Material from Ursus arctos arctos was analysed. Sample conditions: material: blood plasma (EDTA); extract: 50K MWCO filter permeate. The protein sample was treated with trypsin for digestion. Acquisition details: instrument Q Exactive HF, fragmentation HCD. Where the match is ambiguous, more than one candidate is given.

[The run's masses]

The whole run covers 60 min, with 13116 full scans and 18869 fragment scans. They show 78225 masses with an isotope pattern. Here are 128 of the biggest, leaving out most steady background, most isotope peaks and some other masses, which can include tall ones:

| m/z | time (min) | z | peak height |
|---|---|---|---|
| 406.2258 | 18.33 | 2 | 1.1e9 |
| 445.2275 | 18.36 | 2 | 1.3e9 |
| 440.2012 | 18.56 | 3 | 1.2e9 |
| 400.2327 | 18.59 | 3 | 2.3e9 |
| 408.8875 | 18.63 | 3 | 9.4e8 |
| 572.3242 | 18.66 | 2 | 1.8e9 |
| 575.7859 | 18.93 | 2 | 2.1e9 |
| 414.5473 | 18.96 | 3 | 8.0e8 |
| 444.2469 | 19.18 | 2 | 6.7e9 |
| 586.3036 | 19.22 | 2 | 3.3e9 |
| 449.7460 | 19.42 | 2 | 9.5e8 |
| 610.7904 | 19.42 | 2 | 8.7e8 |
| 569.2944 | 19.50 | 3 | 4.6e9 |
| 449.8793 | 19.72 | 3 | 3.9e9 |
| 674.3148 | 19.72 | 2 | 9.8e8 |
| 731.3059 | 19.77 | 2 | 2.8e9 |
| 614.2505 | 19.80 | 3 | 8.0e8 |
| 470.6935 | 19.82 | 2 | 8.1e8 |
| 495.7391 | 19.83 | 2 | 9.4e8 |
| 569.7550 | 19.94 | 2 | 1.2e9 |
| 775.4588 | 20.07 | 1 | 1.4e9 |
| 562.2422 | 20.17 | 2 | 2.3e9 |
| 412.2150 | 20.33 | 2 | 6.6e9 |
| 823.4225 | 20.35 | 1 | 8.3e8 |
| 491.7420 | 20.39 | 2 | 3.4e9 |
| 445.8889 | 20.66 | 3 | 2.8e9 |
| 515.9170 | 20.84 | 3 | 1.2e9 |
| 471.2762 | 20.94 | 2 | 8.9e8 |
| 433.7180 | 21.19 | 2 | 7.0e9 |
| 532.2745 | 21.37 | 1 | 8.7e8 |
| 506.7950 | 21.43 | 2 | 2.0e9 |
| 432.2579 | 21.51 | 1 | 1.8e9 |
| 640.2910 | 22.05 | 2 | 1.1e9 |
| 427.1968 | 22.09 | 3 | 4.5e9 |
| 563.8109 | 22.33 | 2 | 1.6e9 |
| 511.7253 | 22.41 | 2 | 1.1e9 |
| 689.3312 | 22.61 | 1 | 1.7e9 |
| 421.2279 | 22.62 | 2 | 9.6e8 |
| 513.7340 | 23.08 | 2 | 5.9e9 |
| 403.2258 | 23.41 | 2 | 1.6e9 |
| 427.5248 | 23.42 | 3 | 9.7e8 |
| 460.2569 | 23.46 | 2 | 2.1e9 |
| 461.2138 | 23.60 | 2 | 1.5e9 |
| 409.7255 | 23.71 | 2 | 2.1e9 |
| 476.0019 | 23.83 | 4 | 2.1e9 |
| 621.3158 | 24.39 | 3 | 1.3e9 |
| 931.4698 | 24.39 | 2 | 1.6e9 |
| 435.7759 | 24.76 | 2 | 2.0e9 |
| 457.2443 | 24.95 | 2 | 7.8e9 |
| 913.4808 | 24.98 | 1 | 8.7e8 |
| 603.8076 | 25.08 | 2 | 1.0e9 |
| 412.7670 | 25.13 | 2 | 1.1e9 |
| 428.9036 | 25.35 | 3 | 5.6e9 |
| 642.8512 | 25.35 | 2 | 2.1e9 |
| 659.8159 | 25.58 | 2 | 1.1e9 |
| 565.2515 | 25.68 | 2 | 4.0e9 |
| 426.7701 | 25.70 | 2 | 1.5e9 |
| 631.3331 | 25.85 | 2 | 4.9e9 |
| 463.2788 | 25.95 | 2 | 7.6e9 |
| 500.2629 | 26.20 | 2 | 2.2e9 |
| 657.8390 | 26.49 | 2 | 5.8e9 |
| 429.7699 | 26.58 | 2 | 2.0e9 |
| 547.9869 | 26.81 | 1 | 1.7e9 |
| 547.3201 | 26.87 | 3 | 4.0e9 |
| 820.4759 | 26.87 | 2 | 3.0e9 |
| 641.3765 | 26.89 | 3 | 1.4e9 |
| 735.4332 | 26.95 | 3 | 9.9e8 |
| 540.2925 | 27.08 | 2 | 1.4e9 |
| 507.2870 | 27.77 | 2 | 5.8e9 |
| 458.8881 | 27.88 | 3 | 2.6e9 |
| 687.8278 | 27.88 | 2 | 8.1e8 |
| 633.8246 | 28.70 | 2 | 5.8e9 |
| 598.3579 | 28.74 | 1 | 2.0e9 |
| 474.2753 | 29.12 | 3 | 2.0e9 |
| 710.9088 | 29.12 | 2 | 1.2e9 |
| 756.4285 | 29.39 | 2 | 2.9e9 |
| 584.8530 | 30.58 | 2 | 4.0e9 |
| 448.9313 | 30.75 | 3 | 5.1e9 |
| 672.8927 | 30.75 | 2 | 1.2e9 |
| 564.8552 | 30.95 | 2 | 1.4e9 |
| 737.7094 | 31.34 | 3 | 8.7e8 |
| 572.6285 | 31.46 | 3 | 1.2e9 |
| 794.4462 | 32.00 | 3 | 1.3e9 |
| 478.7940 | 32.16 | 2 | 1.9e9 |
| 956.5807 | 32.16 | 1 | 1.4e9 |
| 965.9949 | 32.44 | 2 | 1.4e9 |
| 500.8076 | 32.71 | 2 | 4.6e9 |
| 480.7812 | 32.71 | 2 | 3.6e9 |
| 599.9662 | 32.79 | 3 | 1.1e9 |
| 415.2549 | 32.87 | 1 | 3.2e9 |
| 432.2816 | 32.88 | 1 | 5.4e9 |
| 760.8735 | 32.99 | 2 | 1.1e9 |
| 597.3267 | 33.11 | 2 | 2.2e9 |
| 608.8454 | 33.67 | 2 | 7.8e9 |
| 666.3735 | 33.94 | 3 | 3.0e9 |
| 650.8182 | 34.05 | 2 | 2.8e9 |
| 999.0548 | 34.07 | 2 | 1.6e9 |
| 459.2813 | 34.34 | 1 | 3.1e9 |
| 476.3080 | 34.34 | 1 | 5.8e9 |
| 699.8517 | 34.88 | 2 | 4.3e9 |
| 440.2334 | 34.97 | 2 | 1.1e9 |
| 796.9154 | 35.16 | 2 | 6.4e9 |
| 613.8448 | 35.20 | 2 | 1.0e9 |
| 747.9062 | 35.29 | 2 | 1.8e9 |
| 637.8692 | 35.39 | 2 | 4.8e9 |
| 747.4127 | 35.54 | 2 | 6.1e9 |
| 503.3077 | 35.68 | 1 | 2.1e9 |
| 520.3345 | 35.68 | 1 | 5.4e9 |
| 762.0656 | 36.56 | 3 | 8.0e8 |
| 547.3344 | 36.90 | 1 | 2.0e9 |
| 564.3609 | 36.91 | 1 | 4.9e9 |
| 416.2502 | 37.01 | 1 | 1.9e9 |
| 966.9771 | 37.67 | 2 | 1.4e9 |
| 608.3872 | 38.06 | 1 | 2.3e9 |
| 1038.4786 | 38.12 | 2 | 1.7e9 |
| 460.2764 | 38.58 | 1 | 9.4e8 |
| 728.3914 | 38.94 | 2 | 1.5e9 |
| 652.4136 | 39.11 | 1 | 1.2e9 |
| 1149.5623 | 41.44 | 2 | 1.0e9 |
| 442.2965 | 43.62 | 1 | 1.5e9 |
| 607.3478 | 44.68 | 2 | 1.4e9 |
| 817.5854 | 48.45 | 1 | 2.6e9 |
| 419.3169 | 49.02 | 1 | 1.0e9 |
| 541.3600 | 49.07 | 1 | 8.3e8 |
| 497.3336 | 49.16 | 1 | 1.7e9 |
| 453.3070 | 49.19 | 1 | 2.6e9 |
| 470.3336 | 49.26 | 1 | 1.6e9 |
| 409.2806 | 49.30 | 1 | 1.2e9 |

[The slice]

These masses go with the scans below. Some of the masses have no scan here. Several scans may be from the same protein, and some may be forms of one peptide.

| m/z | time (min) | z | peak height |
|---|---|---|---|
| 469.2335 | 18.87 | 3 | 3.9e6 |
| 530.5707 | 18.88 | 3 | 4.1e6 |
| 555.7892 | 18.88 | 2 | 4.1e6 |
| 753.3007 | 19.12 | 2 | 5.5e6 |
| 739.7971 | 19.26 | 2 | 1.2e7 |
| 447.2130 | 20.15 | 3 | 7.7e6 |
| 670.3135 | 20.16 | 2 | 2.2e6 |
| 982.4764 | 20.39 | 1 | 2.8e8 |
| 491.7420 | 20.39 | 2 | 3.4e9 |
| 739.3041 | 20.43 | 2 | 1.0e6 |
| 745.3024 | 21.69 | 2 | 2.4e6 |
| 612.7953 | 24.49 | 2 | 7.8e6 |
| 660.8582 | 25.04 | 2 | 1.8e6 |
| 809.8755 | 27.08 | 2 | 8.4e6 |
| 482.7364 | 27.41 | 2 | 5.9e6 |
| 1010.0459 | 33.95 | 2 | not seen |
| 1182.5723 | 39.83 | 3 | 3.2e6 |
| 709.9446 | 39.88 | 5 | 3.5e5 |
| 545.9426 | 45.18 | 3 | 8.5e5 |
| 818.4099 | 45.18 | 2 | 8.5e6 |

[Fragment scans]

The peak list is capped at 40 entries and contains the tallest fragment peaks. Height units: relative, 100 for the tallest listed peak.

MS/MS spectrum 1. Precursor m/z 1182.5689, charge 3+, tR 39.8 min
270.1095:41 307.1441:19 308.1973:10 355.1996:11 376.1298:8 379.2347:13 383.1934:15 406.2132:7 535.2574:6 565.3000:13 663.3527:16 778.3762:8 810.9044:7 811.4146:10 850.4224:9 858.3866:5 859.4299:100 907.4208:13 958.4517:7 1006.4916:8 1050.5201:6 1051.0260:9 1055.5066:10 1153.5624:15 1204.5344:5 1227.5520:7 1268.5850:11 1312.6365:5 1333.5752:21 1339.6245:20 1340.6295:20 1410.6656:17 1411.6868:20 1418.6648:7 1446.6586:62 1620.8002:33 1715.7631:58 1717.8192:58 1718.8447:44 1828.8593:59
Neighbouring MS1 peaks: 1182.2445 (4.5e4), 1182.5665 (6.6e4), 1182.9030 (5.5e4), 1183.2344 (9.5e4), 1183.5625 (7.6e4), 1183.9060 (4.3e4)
Annotation:
int PGD: 270.1095
y2: 307.1441
int LPP: 308.1973
b3: 376.1298
int PPLA: 379.2347
int LPGD: 383.1934
y3: 406.2132
y4: 535.2574
int PPLAAD: 565.3000
y5: 663.3527
y6: 778.3762
y14++: 810.9044
y15-H2O++: 850.4224
b15++: 858.3866
y15++: 859.4299
y7: 907.4208
y8: 1006.4916
y19++: 1050.5201
y19++ iso1: 1051.0260
y9: 1153.5624
b10: 1204.5344
y10: 1268.5850
b11: 1333.5752
y11: 1339.6245
y11 iso1: 1340.6295
y12: 1410.6656
a12: 1418.6648
b12: 1446.6586
y14: 1620.8002
b15: 1715.7631
b16: 1828.8593
Candidate peptides:
#1 SQC(+57.02)LSEVERDELPGDLPPLAADFVEDKEVC(+57.02)K - very strong, 99%

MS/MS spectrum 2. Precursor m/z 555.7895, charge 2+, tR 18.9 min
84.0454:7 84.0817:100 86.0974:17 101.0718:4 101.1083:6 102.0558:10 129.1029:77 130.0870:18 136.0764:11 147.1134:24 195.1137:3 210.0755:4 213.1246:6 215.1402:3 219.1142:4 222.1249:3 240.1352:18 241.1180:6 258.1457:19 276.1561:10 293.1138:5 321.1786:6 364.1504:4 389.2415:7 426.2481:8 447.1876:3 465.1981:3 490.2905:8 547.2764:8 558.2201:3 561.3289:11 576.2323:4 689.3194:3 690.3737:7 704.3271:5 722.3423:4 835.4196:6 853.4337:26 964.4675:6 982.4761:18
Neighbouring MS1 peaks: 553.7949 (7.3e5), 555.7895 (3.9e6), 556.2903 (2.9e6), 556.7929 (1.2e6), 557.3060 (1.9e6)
Annotation:
imm. E-H2O: 84.0454
imm. K-NH3: 84.0817
imm. L/I: 86.0974
a1: 101.1083
imm. E: 102.0558
y1-H2O: 129.1029
y1-NH3: 130.0870
imm. Y: 136.0764
y1: 147.1134
int TL: 215.1402
b2-H2O: 240.1352
b2-NH3: 241.1180
b2: 258.1457
y2: 276.1561
int EY: 293.1138
int YEA: 364.1504
y3: 389.2415
int YEAT: 465.1981
y4: 490.2905
p-NH3++: 547.2764
y5: 561.3289
y6: 690.3737
b6-H2O: 704.3271
b6: 722.3423
b7: 835.4196
y7: 853.4337
b8: 964.4675
y8: 982.4761
Candidate peptides:
#1 KEYEATLEK - very strong, 99%

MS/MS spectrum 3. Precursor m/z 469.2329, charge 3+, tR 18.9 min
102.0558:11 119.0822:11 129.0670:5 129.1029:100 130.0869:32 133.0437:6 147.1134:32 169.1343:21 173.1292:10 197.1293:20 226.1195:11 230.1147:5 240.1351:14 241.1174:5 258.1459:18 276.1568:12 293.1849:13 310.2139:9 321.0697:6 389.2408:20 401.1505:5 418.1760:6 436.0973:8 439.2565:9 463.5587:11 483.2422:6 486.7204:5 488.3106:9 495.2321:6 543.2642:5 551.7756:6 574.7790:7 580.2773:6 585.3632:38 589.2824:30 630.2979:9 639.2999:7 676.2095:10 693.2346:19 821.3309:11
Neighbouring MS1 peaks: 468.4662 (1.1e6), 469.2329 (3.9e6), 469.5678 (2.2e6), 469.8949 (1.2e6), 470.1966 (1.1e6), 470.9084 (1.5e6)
Annotation:
imm. E: 102.0558
y1-H2O: 129.1029
y1-NH3: 130.0869
imm. C(cam): 133.0437
y1: 147.1134
int PV-CO: 169.1343
int PV: 197.1293
b2-H2O: 240.1351
b2-NH3: 241.1174
b2: 258.1459
y2: 276.1568
y5++: 293.1849
int PVL: 310.2139
int C(+57.02)C(+57.02): 321.0697
y3: 389.2408
b3-NH3: 401.1505
b3: 418.1760
int C(+57.02)C(+57.02)D: 436.0973
int PVLE: 439.2565
p-NH3+++: 463.5587
y4: 488.3106
y9++: 574.7790
y5: 585.3632
b10++: 630.2979
y10++: 639.2999
b5-NH3: 676.2095
b5: 693.2346
b6: 821.3309
Candidate peptides:
#1 KEC(+57.02)C(+57.02)DKPVLEK - very strong, 99%

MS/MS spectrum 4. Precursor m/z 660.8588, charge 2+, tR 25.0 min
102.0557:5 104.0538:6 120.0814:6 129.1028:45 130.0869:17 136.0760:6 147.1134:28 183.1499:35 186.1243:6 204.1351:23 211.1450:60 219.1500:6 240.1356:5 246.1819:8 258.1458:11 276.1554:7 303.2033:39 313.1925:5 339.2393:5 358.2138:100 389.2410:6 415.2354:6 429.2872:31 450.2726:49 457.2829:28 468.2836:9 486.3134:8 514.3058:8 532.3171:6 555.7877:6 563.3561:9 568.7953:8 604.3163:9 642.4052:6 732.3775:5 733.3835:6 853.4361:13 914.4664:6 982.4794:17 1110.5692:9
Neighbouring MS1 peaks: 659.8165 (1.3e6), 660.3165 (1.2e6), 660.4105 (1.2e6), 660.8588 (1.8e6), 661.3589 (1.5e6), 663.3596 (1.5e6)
Compared with scan 2, the neutral mass is about 210.14 Da heavier. Shared peaks include scan 2's y1, y2, y3, y7 and y8. Shifted by that mass: that scan's b2 to 468.2836 (b4 here).
Annotation:
imm. E: 102.0557
y1-H2O: 129.1028
y1-NH3: 130.0869
imm. Y: 136.0760
y1: 147.1134
a2: 183.1499
b2: 211.1450
y2-H2O: 258.1458
y2: 276.1554
b3: 339.2393
y3: 389.2410
b4-H2O: 450.2726
b4: 468.2836
y9++: 555.7877
y7: 853.4361
b8-H2O: 914.4664
y8: 982.4794
y9: 1110.5692
Candidate peptides:
#1 (+26.02)-LAKEYEATLEK - moderate, 65%
#2 another sequence or form - very weak, 35%

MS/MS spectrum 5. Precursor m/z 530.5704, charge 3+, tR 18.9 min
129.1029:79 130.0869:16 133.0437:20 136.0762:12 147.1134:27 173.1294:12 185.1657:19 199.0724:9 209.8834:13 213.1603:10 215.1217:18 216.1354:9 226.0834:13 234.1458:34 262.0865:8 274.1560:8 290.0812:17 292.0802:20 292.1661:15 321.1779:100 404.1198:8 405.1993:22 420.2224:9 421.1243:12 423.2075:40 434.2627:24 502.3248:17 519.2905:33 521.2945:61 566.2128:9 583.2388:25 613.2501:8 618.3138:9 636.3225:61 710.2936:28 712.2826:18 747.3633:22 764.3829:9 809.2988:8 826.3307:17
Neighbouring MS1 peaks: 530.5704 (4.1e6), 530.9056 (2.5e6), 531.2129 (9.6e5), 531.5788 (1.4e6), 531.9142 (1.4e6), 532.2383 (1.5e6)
Annotation:
y1-H2O: 129.1029
y1-NH3: 130.0869
imm. C(cam): 133.0437
imm. Y: 136.0762
y1: 147.1134
y2-H2O: 216.1354
y2: 234.1458
int C(+57.02)E-CO: 262.0865
b2-H2O: 274.1560
int C(+57.02)E: 290.0812
int MC(+57.02): 292.0802
b2: 292.1661
y3: 321.1779
b3-H2O: 405.1993
int MC(+57.02)E: 421.1243
b3: 423.2075
y4: 434.2627
y5: 521.2945
b4-NH3: 566.2128
b4: 583.2388
y6-H2O: 618.3138
y6: 636.3225
b5: 712.2826
y7: 764.3829
b6-NH3: 809.2988
b6: 826.3307
Candidate peptides:
#1 KYMC(+57.02)ENQDSISSK - very strong, 99%

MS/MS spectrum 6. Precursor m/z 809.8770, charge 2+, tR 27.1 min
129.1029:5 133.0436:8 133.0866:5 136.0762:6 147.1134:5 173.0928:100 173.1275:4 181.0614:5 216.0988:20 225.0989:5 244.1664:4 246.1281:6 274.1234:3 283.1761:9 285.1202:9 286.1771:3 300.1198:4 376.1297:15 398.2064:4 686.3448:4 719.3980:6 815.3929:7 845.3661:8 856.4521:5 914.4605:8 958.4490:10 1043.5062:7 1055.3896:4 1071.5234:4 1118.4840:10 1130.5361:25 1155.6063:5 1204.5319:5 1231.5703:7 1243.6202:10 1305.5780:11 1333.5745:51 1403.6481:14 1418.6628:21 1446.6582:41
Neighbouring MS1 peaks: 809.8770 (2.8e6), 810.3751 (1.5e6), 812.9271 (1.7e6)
Compared with scan 1, the neutral mass is about 1926.95 Da lighter. Recurring here: scan 1's b3, b10, b11 and b12.
Annotation:
imm. C(cam): 133.0436
y2: 173.0928
b2: 216.0988
int C(+57.02)L-CO: 246.1281
int C(+57.02)L: 274.1234
y3: 286.1771
b3: 376.1297
y6: 686.3448
y7: 815.3929
y8: 914.4605
y9: 1043.5062
y10: 1130.5361
b10: 1204.5319
y11: 1243.6202
a11: 1305.5780
b11: 1333.5745
y12: 1403.6481
a12: 1418.6628
b12: 1446.6582
Candidate peptides:
#1 SQC(+57.02)LSEVERDELPG - very strong, 99%

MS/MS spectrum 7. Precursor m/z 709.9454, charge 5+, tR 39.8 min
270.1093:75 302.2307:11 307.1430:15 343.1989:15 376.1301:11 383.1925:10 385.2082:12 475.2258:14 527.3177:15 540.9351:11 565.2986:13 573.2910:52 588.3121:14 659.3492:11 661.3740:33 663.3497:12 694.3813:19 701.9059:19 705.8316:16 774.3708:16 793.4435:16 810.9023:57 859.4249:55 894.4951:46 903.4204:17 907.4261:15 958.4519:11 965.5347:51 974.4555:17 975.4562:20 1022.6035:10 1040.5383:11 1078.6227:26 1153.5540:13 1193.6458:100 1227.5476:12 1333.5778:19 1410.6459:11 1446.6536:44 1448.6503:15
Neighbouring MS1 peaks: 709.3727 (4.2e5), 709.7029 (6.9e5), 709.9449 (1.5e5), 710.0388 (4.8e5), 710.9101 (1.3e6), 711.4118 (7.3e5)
The same neutral mass as scan 1, in a different charge state and at about the same time. The peaks in common include that scan's b12, y2, y5, y7, y9, y12, y14++ and y15++.
Annotation:
int PGD: 270.1093
y2: 307.1430
b3: 376.1301
int LPGD: 383.1925
y14+++: 540.9351
int PPLAAD: 565.2986
y15+++: 573.2910
y5: 663.3497
y12++: 705.8316
y14++: 810.9023
y15++: 859.4249
y7: 907.4261
y9: 1153.5540
b11: 1333.5778
y12: 1410.6459
b12: 1446.6536
Candidate peptides:
#1 SQC(+57.02)LSEVERDELPGDLPPLAADFVEDKEVC(+57.02)K - strong, 90%
Probably mixed in: VKDLATVYVDAVK, 2+, precursor 710.91. Ions: b3 343.1989, b5 527.3177, y6 694.3813, y7 793.4435, y8 894.4951, y9 965.5347, y11 1193.6458

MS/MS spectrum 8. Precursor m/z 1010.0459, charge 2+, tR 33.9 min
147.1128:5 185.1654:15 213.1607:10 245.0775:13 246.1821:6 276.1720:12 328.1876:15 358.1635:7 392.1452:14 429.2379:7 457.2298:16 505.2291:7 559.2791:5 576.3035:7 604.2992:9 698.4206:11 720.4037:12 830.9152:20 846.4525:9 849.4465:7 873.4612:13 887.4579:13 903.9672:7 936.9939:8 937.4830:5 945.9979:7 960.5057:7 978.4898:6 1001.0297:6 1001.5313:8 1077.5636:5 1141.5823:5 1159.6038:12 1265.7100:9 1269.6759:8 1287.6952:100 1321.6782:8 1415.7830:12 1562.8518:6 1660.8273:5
Annotation:
y1: 147.1128
a2: 185.1654
b2: 213.1607
int DE: 245.0775
y2: 246.1821
int FK: 276.1720
b3: 328.1876
int LDE: 358.1635
int DEF: 392.1452
a4: 429.2379
b4: 457.2298
int LDEF: 505.2291
a5: 576.3035
b5: 604.2992
y6: 698.4206
b14++: 830.9152
y14++: 846.4525
y7: 849.4465
b15++: 887.4579
y15++: 903.9672
b16++: 936.9939
y16++: 960.5057
y8: 978.4898
p-H2O++: 1001.0297
p-NH3++: 1001.5313
y9: 1077.5636
y11-H2O: 1269.6759
y11: 1287.6952
b11: 1321.6782
y12: 1415.7830
y13: 1562.8518
b14: 1660.8273
Candidate peptides:
#1 VLDEFKPLVEEPQNLVK with a sodium ion in place of a proton (+21.982 Da); the site is not settled - strong, 90%

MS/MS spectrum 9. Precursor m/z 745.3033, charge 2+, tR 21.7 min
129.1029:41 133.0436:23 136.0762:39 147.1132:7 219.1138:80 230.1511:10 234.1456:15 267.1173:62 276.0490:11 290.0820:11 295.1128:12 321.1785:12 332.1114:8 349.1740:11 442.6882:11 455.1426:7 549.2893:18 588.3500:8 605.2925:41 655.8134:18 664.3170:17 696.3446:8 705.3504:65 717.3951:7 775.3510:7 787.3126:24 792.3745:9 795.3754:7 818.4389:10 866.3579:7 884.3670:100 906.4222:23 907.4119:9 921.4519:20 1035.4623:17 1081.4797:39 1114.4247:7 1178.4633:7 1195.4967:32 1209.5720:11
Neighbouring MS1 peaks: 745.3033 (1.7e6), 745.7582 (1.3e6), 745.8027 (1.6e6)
Annotation:
y1-H2O: 129.1029
imm. C(cam): 133.0436
imm. Y: 136.0762
y1: 147.1132
y2: 234.1456
a2: 267.1173
b2: 295.1128
y3: 321.1785
b3: 455.1426
y5: 549.2893
y6: 664.3170
y7-NH3: 775.3510
y7: 792.3745
y8: 906.4222
y9: 1035.4623
y10-NH3: 1178.4633
y10: 1195.4967
Candidate peptides:
#1 YMC(+57.02)ENQDS(+27.99)ISSK - weak, 45%
#2 YMC(+57.02)ENQDSIS(+27.99)SK - weak, 45%
#3 another sequence or form - very weak, 10%
The fragments leave the site open.

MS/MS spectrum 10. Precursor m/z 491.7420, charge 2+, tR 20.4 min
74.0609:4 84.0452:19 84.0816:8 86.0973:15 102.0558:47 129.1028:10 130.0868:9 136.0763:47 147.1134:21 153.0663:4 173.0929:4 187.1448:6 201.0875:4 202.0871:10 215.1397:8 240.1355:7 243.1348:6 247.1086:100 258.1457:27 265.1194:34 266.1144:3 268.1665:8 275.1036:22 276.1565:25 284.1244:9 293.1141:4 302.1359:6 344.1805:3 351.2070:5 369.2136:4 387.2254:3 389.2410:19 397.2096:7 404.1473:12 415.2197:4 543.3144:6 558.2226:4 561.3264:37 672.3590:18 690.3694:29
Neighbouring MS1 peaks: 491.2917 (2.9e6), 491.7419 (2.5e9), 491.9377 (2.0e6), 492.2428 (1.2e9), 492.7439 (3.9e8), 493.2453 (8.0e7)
Relative to scan 2, the neutral mass is about 128.09 Da lighter. The peaks in common include that scan's y1, y2, y3, y5 and y6.
Annotation:
imm. T: 74.0609
imm. E-H2O: 84.0452
imm. K-NH3: 84.0816
imm. L/I: 86.0973
a1: 102.0558
y1-H2O: 129.1028
y1-NH3: 130.0868
imm. Y: 136.0763
y1: 147.1134
int AT: 173.0929
int TL-CO: 187.1448
int EA: 201.0875
int TL: 215.1397
int LE: 243.1348
y2-H2O: 258.1457
a2: 265.1194
b2-H2O: 275.1036
y2: 276.1565
int EAT-H2O: 284.1244
b2: 293.1141
int EAT: 302.1359
int TLE: 344.1805
y3: 389.2410
b3-H2O: 404.1473
int EATL: 415.2197
y5-H2O: 543.3144
y5: 561.3264
y6-H2O: 672.3590
y6: 690.3694
Candidate peptides:
#1 EYEATLEK - very strong, 99%

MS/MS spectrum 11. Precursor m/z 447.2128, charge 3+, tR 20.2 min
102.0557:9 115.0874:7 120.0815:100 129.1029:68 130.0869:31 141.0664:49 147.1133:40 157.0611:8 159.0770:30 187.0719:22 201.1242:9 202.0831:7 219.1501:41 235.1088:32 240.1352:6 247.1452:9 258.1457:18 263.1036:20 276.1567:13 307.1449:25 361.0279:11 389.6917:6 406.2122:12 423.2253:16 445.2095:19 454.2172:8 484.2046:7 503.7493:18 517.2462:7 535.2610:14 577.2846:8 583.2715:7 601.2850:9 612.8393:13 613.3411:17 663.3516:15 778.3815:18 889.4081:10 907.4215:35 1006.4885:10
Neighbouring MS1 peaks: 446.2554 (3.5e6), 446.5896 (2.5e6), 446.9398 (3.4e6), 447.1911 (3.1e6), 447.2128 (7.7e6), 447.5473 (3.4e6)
Compared with scan 1, the neutral mass is about 2206.07 Da lighter. Shared peaks include that scan's y2, y3, y4, y5, y6, y7 and y8.
Annotation:
imm. E: 102.0557
imm. F: 120.0815
y1-H2O: 129.1029
y1-NH3: 130.0869
y1: 147.1133
a2: 159.0770
b2: 187.0719
int FV-CO: 219.1501
int DF-CO: 235.1088
int KE-H2O: 240.1352
int FV: 247.1452
int KE: 258.1457
int DF: 263.1036
y2: 307.1449
y6++: 389.6917
y3: 406.2122
y7-H2O++: 445.2095
y7++: 454.2172
y8++: 503.7493
b9++: 517.2462
y4: 535.2610
y9++: 577.2846
y5: 663.3516
y6: 778.3815
y7-H2O: 889.4081
y7: 907.4215
y8: 1006.4885
Candidate peptides:
#1 ADFVEDKEVC(+57.02)K - very strong, 99%

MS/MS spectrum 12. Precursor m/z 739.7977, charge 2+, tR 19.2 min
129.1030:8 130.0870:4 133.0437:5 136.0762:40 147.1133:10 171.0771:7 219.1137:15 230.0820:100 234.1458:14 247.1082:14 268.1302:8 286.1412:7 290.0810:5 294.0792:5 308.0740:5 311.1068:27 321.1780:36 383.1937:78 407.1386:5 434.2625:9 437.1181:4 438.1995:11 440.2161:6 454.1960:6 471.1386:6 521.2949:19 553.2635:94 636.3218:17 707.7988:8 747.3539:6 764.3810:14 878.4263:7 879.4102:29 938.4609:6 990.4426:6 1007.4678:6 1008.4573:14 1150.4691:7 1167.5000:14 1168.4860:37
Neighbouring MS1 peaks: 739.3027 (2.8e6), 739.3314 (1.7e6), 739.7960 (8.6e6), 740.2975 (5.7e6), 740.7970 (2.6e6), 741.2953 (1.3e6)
Compared with scan 5, the neutral mass is about 111.11 Da lighter. Recurring here: scan 5's y1, y2, y3, y4, y5, y6 and y7.
Annotation:
y1-H2O: 129.1030
y1-NH3: 130.0870
imm. C(cam): 133.0437
imm. Y: 136.0762
y1: 147.1133
y2: 234.1458
b2-CH4SO: 247.1082
int C(+57.02)E: 290.0810
int M(+15.99)C(+57.02): 308.0740
b2: 311.1068
y3: 321.1780
b3-CH4SO: 407.1386
y4: 434.2625
int M(+15.99)C(+57.02)E: 437.1181
b3: 471.1386
y5: 521.2949
y6: 636.3218
p-CH4SO++: 707.7988
y7-NH3: 747.3539
y7: 764.3810
y8: 879.4102
y9-H2O: 990.4426
y9: 1008.4573
y10-H2O: 1150.4691
y10: 1168.4860
Candidate peptides:
#1 YM(+15.99)C(+57.02)EN(+0.98)QDSISSK - very strong, 98%

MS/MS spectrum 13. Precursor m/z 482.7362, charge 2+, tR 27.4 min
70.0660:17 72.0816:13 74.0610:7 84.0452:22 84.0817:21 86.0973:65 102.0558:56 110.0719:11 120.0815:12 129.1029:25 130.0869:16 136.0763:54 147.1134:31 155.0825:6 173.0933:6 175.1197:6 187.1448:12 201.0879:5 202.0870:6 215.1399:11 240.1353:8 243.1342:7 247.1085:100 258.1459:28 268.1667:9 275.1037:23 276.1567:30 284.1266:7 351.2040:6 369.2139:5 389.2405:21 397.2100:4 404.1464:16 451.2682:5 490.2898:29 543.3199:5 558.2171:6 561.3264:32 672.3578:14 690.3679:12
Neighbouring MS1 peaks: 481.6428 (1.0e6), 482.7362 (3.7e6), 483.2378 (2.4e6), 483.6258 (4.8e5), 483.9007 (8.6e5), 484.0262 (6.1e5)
Relative to scan 10, the neutral mass is about 18.01 Da lighter. Recurring here: that scan's y1, y2, y3, y5 and y6. Shifted by that mass: scan 10's b2 to 275.1037.
Annotation:
imm. T: 74.0610
a1: 84.0452
imm. K-NH3: 84.0817
imm. L/I: 86.0973
imm. E: 102.0558
y1-H2O: 129.1029
y1-NH3: 130.0869
imm. Y: 136.0763
y1: 147.1134
int AT-H2O: 155.0825
int AT: 173.0933
int TL-CO: 187.1448
int EA: 201.0879
int TL: 215.1399
int LE: 243.1342
a2: 247.1085
y2-H2O: 258.1459
b2: 275.1037
y2: 276.1567
y3: 389.2405
b3: 404.1464
y4: 490.2898
y5-H2O: 543.3199
b5-H2O: 558.2171
y5: 561.3264
y6-H2O: 672.3578
y6: 690.3679
Candidate peptides:
#1 E(-18.01)YEATLEK - moderate, 70%
#2 EYE(-18.01)ATLEK - very weak, 15%
The fragments leave the site open.

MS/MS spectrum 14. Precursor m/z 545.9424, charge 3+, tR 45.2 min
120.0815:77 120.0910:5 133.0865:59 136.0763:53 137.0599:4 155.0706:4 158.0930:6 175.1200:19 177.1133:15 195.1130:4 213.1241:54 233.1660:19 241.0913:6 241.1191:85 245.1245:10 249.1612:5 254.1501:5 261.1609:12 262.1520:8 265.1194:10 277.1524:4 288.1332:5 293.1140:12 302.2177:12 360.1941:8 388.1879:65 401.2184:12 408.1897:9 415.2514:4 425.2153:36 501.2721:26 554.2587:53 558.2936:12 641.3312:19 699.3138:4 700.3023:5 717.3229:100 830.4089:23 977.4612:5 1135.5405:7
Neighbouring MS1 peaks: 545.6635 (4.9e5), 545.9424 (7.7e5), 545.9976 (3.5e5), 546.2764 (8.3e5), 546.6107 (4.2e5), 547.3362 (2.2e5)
Annotation:
imm. F: 120.0815
imm. Y: 136.0763
y1-NH3: 158.0930
y1: 175.1200
a2: 213.1241
int FL-CO: 233.1660
b2: 241.1191
y2-NH3: 245.1245
int FL: 261.1609
y2: 262.1520
int YE-CO: 265.1194
int YE: 293.1140
a3: 360.1941
b3: 388.1879
y3-NH3: 408.1897
y3: 425.2153
b4: 501.2721
y4: 554.2587
b5: 558.2936
b6-H2O: 641.3312
y5-H2O: 699.3138
y5-NH3: 700.3023
y5: 717.3229
y6: 830.4089
y9: 1135.5405
Candidate peptides:
#1 (+26.02)-DVFLGTFLYEYSR - strong, 90%

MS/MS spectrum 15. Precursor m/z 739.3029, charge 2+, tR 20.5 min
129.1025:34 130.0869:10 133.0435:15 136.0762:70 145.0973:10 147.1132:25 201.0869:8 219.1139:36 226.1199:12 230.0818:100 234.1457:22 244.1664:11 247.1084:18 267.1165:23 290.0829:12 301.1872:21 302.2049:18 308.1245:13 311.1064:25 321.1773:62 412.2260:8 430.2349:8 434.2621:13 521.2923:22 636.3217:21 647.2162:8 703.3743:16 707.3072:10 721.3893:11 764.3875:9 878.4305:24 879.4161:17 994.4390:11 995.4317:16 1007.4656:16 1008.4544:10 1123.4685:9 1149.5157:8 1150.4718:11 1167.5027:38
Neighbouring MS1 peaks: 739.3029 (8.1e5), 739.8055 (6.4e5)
Against scan 12, this peptide measures about 0.99 Da lighter. The peaks in common include that scan's b2, y1, y2, y3, y4, y5, y6 and y7. Shifted by that mass: scan 12's y8 to 878.4305, y9 to 1007.4656, y10 to 1167.5027.
Annotation:
y1-H2O: 129.1025
y1-NH3: 130.0869
imm. C(cam): 133.0435
imm. Y: 136.0762
y1: 147.1132
y2: 234.1457
b2-CH4SO: 247.1084
int C(+57.02)E: 290.0829
b2: 311.1064
y3: 321.1773
y4: 434.2621
y5: 521.2923
y6: 636.3217
p-CH4SO++: 707.3072
y7: 764.3875
y8: 878.4305
y9: 1007.4656
y10-NH3: 1150.4718
y10: 1167.5027
Candidate peptides:
#1 YM(+15.99)C(+57.02)ENQDSISSK - very strong, 99%

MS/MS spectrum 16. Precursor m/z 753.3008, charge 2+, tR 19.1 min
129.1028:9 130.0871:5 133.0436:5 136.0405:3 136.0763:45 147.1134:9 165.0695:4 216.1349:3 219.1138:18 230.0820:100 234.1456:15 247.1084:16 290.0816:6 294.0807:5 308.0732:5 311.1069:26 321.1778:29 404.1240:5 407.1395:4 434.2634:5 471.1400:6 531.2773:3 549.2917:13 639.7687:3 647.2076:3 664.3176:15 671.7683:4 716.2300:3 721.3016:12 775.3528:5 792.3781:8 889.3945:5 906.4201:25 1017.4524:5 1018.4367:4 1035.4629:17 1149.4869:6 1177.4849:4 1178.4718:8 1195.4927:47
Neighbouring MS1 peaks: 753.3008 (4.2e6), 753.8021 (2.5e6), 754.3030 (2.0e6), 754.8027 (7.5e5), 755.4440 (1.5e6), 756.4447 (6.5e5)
Compared with scan 15, the neutral mass is about 28.00 Da heavier. Recurring here: scan 15's b2, y1, y2, y3 and y4. Moved by the same mass: scan 15's y5 to 549.2917, y6 to 664.3176, y7 to 792.3781, y8 to 906.4201, y9 to 1035.4629.
Annotation:
y1-H2O: 129.1028
y1-NH3: 130.0871
imm. C(cam): 133.0436
imm. Y: 136.0763
y1: 147.1134
y2-H2O: 216.1349
y2: 234.1456
b2-CH4SO: 247.1084
int C(+57.02)E: 290.0816
int M(+15.99)C(+57.02): 308.0732
b2: 311.1069
y3: 321.1778
int C(+57.02)EN: 404.1240
b3-CH4SO: 407.1395
y4: 434.2634
b3: 471.1400
y5-H2O: 531.2773
y5: 549.2917
y11-CH4SO++: 639.7687
y6: 664.3176
y11++: 671.7683
p-CH4SO++: 721.3016
y7-NH3: 775.3528
y7: 792.3781
y8-NH3: 889.3945
y8: 906.4201
y9-H2O: 1017.4524
y9-NH3: 1018.4367
y9: 1035.4629
y10-H2O: 1177.4849
y10-NH3: 1178.4718
y10: 1195.4927
Candidate peptides:
#1 YM(+15.99)C(+57.02)ENQDS(+27.99)ISSK - strong, 90%

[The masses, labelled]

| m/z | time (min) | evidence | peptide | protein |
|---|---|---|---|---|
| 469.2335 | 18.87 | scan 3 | KEC(+57.02)C(+57.02)DKPVLEK | ALB |
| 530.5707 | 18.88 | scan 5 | KYMC(+57.02)ENQDSISSK | ALB |
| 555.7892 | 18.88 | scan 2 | KEYEATLEK | ALB |
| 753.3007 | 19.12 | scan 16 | YM(+15.99)C(+57.02)ENQDS(+27.99)ISSK | ALB |
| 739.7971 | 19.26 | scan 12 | YM(+15.99)C(+57.02)EN(+0.98)QDSISSK | ALB |
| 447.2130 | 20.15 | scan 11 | ADFVEDKEVC(+57.02)K | ALB |
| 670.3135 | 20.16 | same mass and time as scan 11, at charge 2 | ADFVEDKEVC(+57.02)K | ALB |
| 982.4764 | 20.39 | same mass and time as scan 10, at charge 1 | EYEATLEK | ALB |
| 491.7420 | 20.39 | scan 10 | EYEATLEK | ALB |
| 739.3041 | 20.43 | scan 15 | YM(+15.99)C(+57.02)ENQDSISSK | ALB |
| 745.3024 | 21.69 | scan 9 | YMC(+57.02)ENQDS(+27.99)ISSK (site uncertain) | ALB |
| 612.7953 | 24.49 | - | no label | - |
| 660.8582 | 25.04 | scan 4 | (+26.02)-LAKEYEATLEK (uncertain) | ALB, if the peptide is right |
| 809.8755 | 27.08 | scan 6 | SQC(+57.02)LSEVERDELPG | ALB |
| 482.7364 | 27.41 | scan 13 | E(-18.01)YEATLEK (site uncertain) | ALB |
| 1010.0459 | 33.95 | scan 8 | VLDEFKPLVEEPQNLVK with a sodium ion in place of a proton (+21.982 Da); the site is not settled | ALB |
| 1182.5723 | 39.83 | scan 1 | SQC(+57.02)LSEVERDELPGDLPPLAADFVEDKEVC(+57.02)K | ALB |
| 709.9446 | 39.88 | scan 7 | SQC(+57.02)LSEVERDELPGDLPPLAADFVEDKEVC(+57.02)K | ALB |
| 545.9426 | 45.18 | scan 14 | (+26.02)-DVFLGTFLYEYSR | ALB |
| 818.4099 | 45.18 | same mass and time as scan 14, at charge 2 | (+26.02)-DVFLGTFLYEYSR | ALB |

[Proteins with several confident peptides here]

- Scans 1, 2, 3, 5, 6, 7, 8, 9, 10, 11, 12, 13, 14, 15 and 16: 10 peptides of Albumin (ALB, A0A384C9B0, Ursus maritimus). These scans cover residues 286-298, 300-341, 348-360, 375-383 and 397-413 of its 608 residues. Scan 4 may belong here too.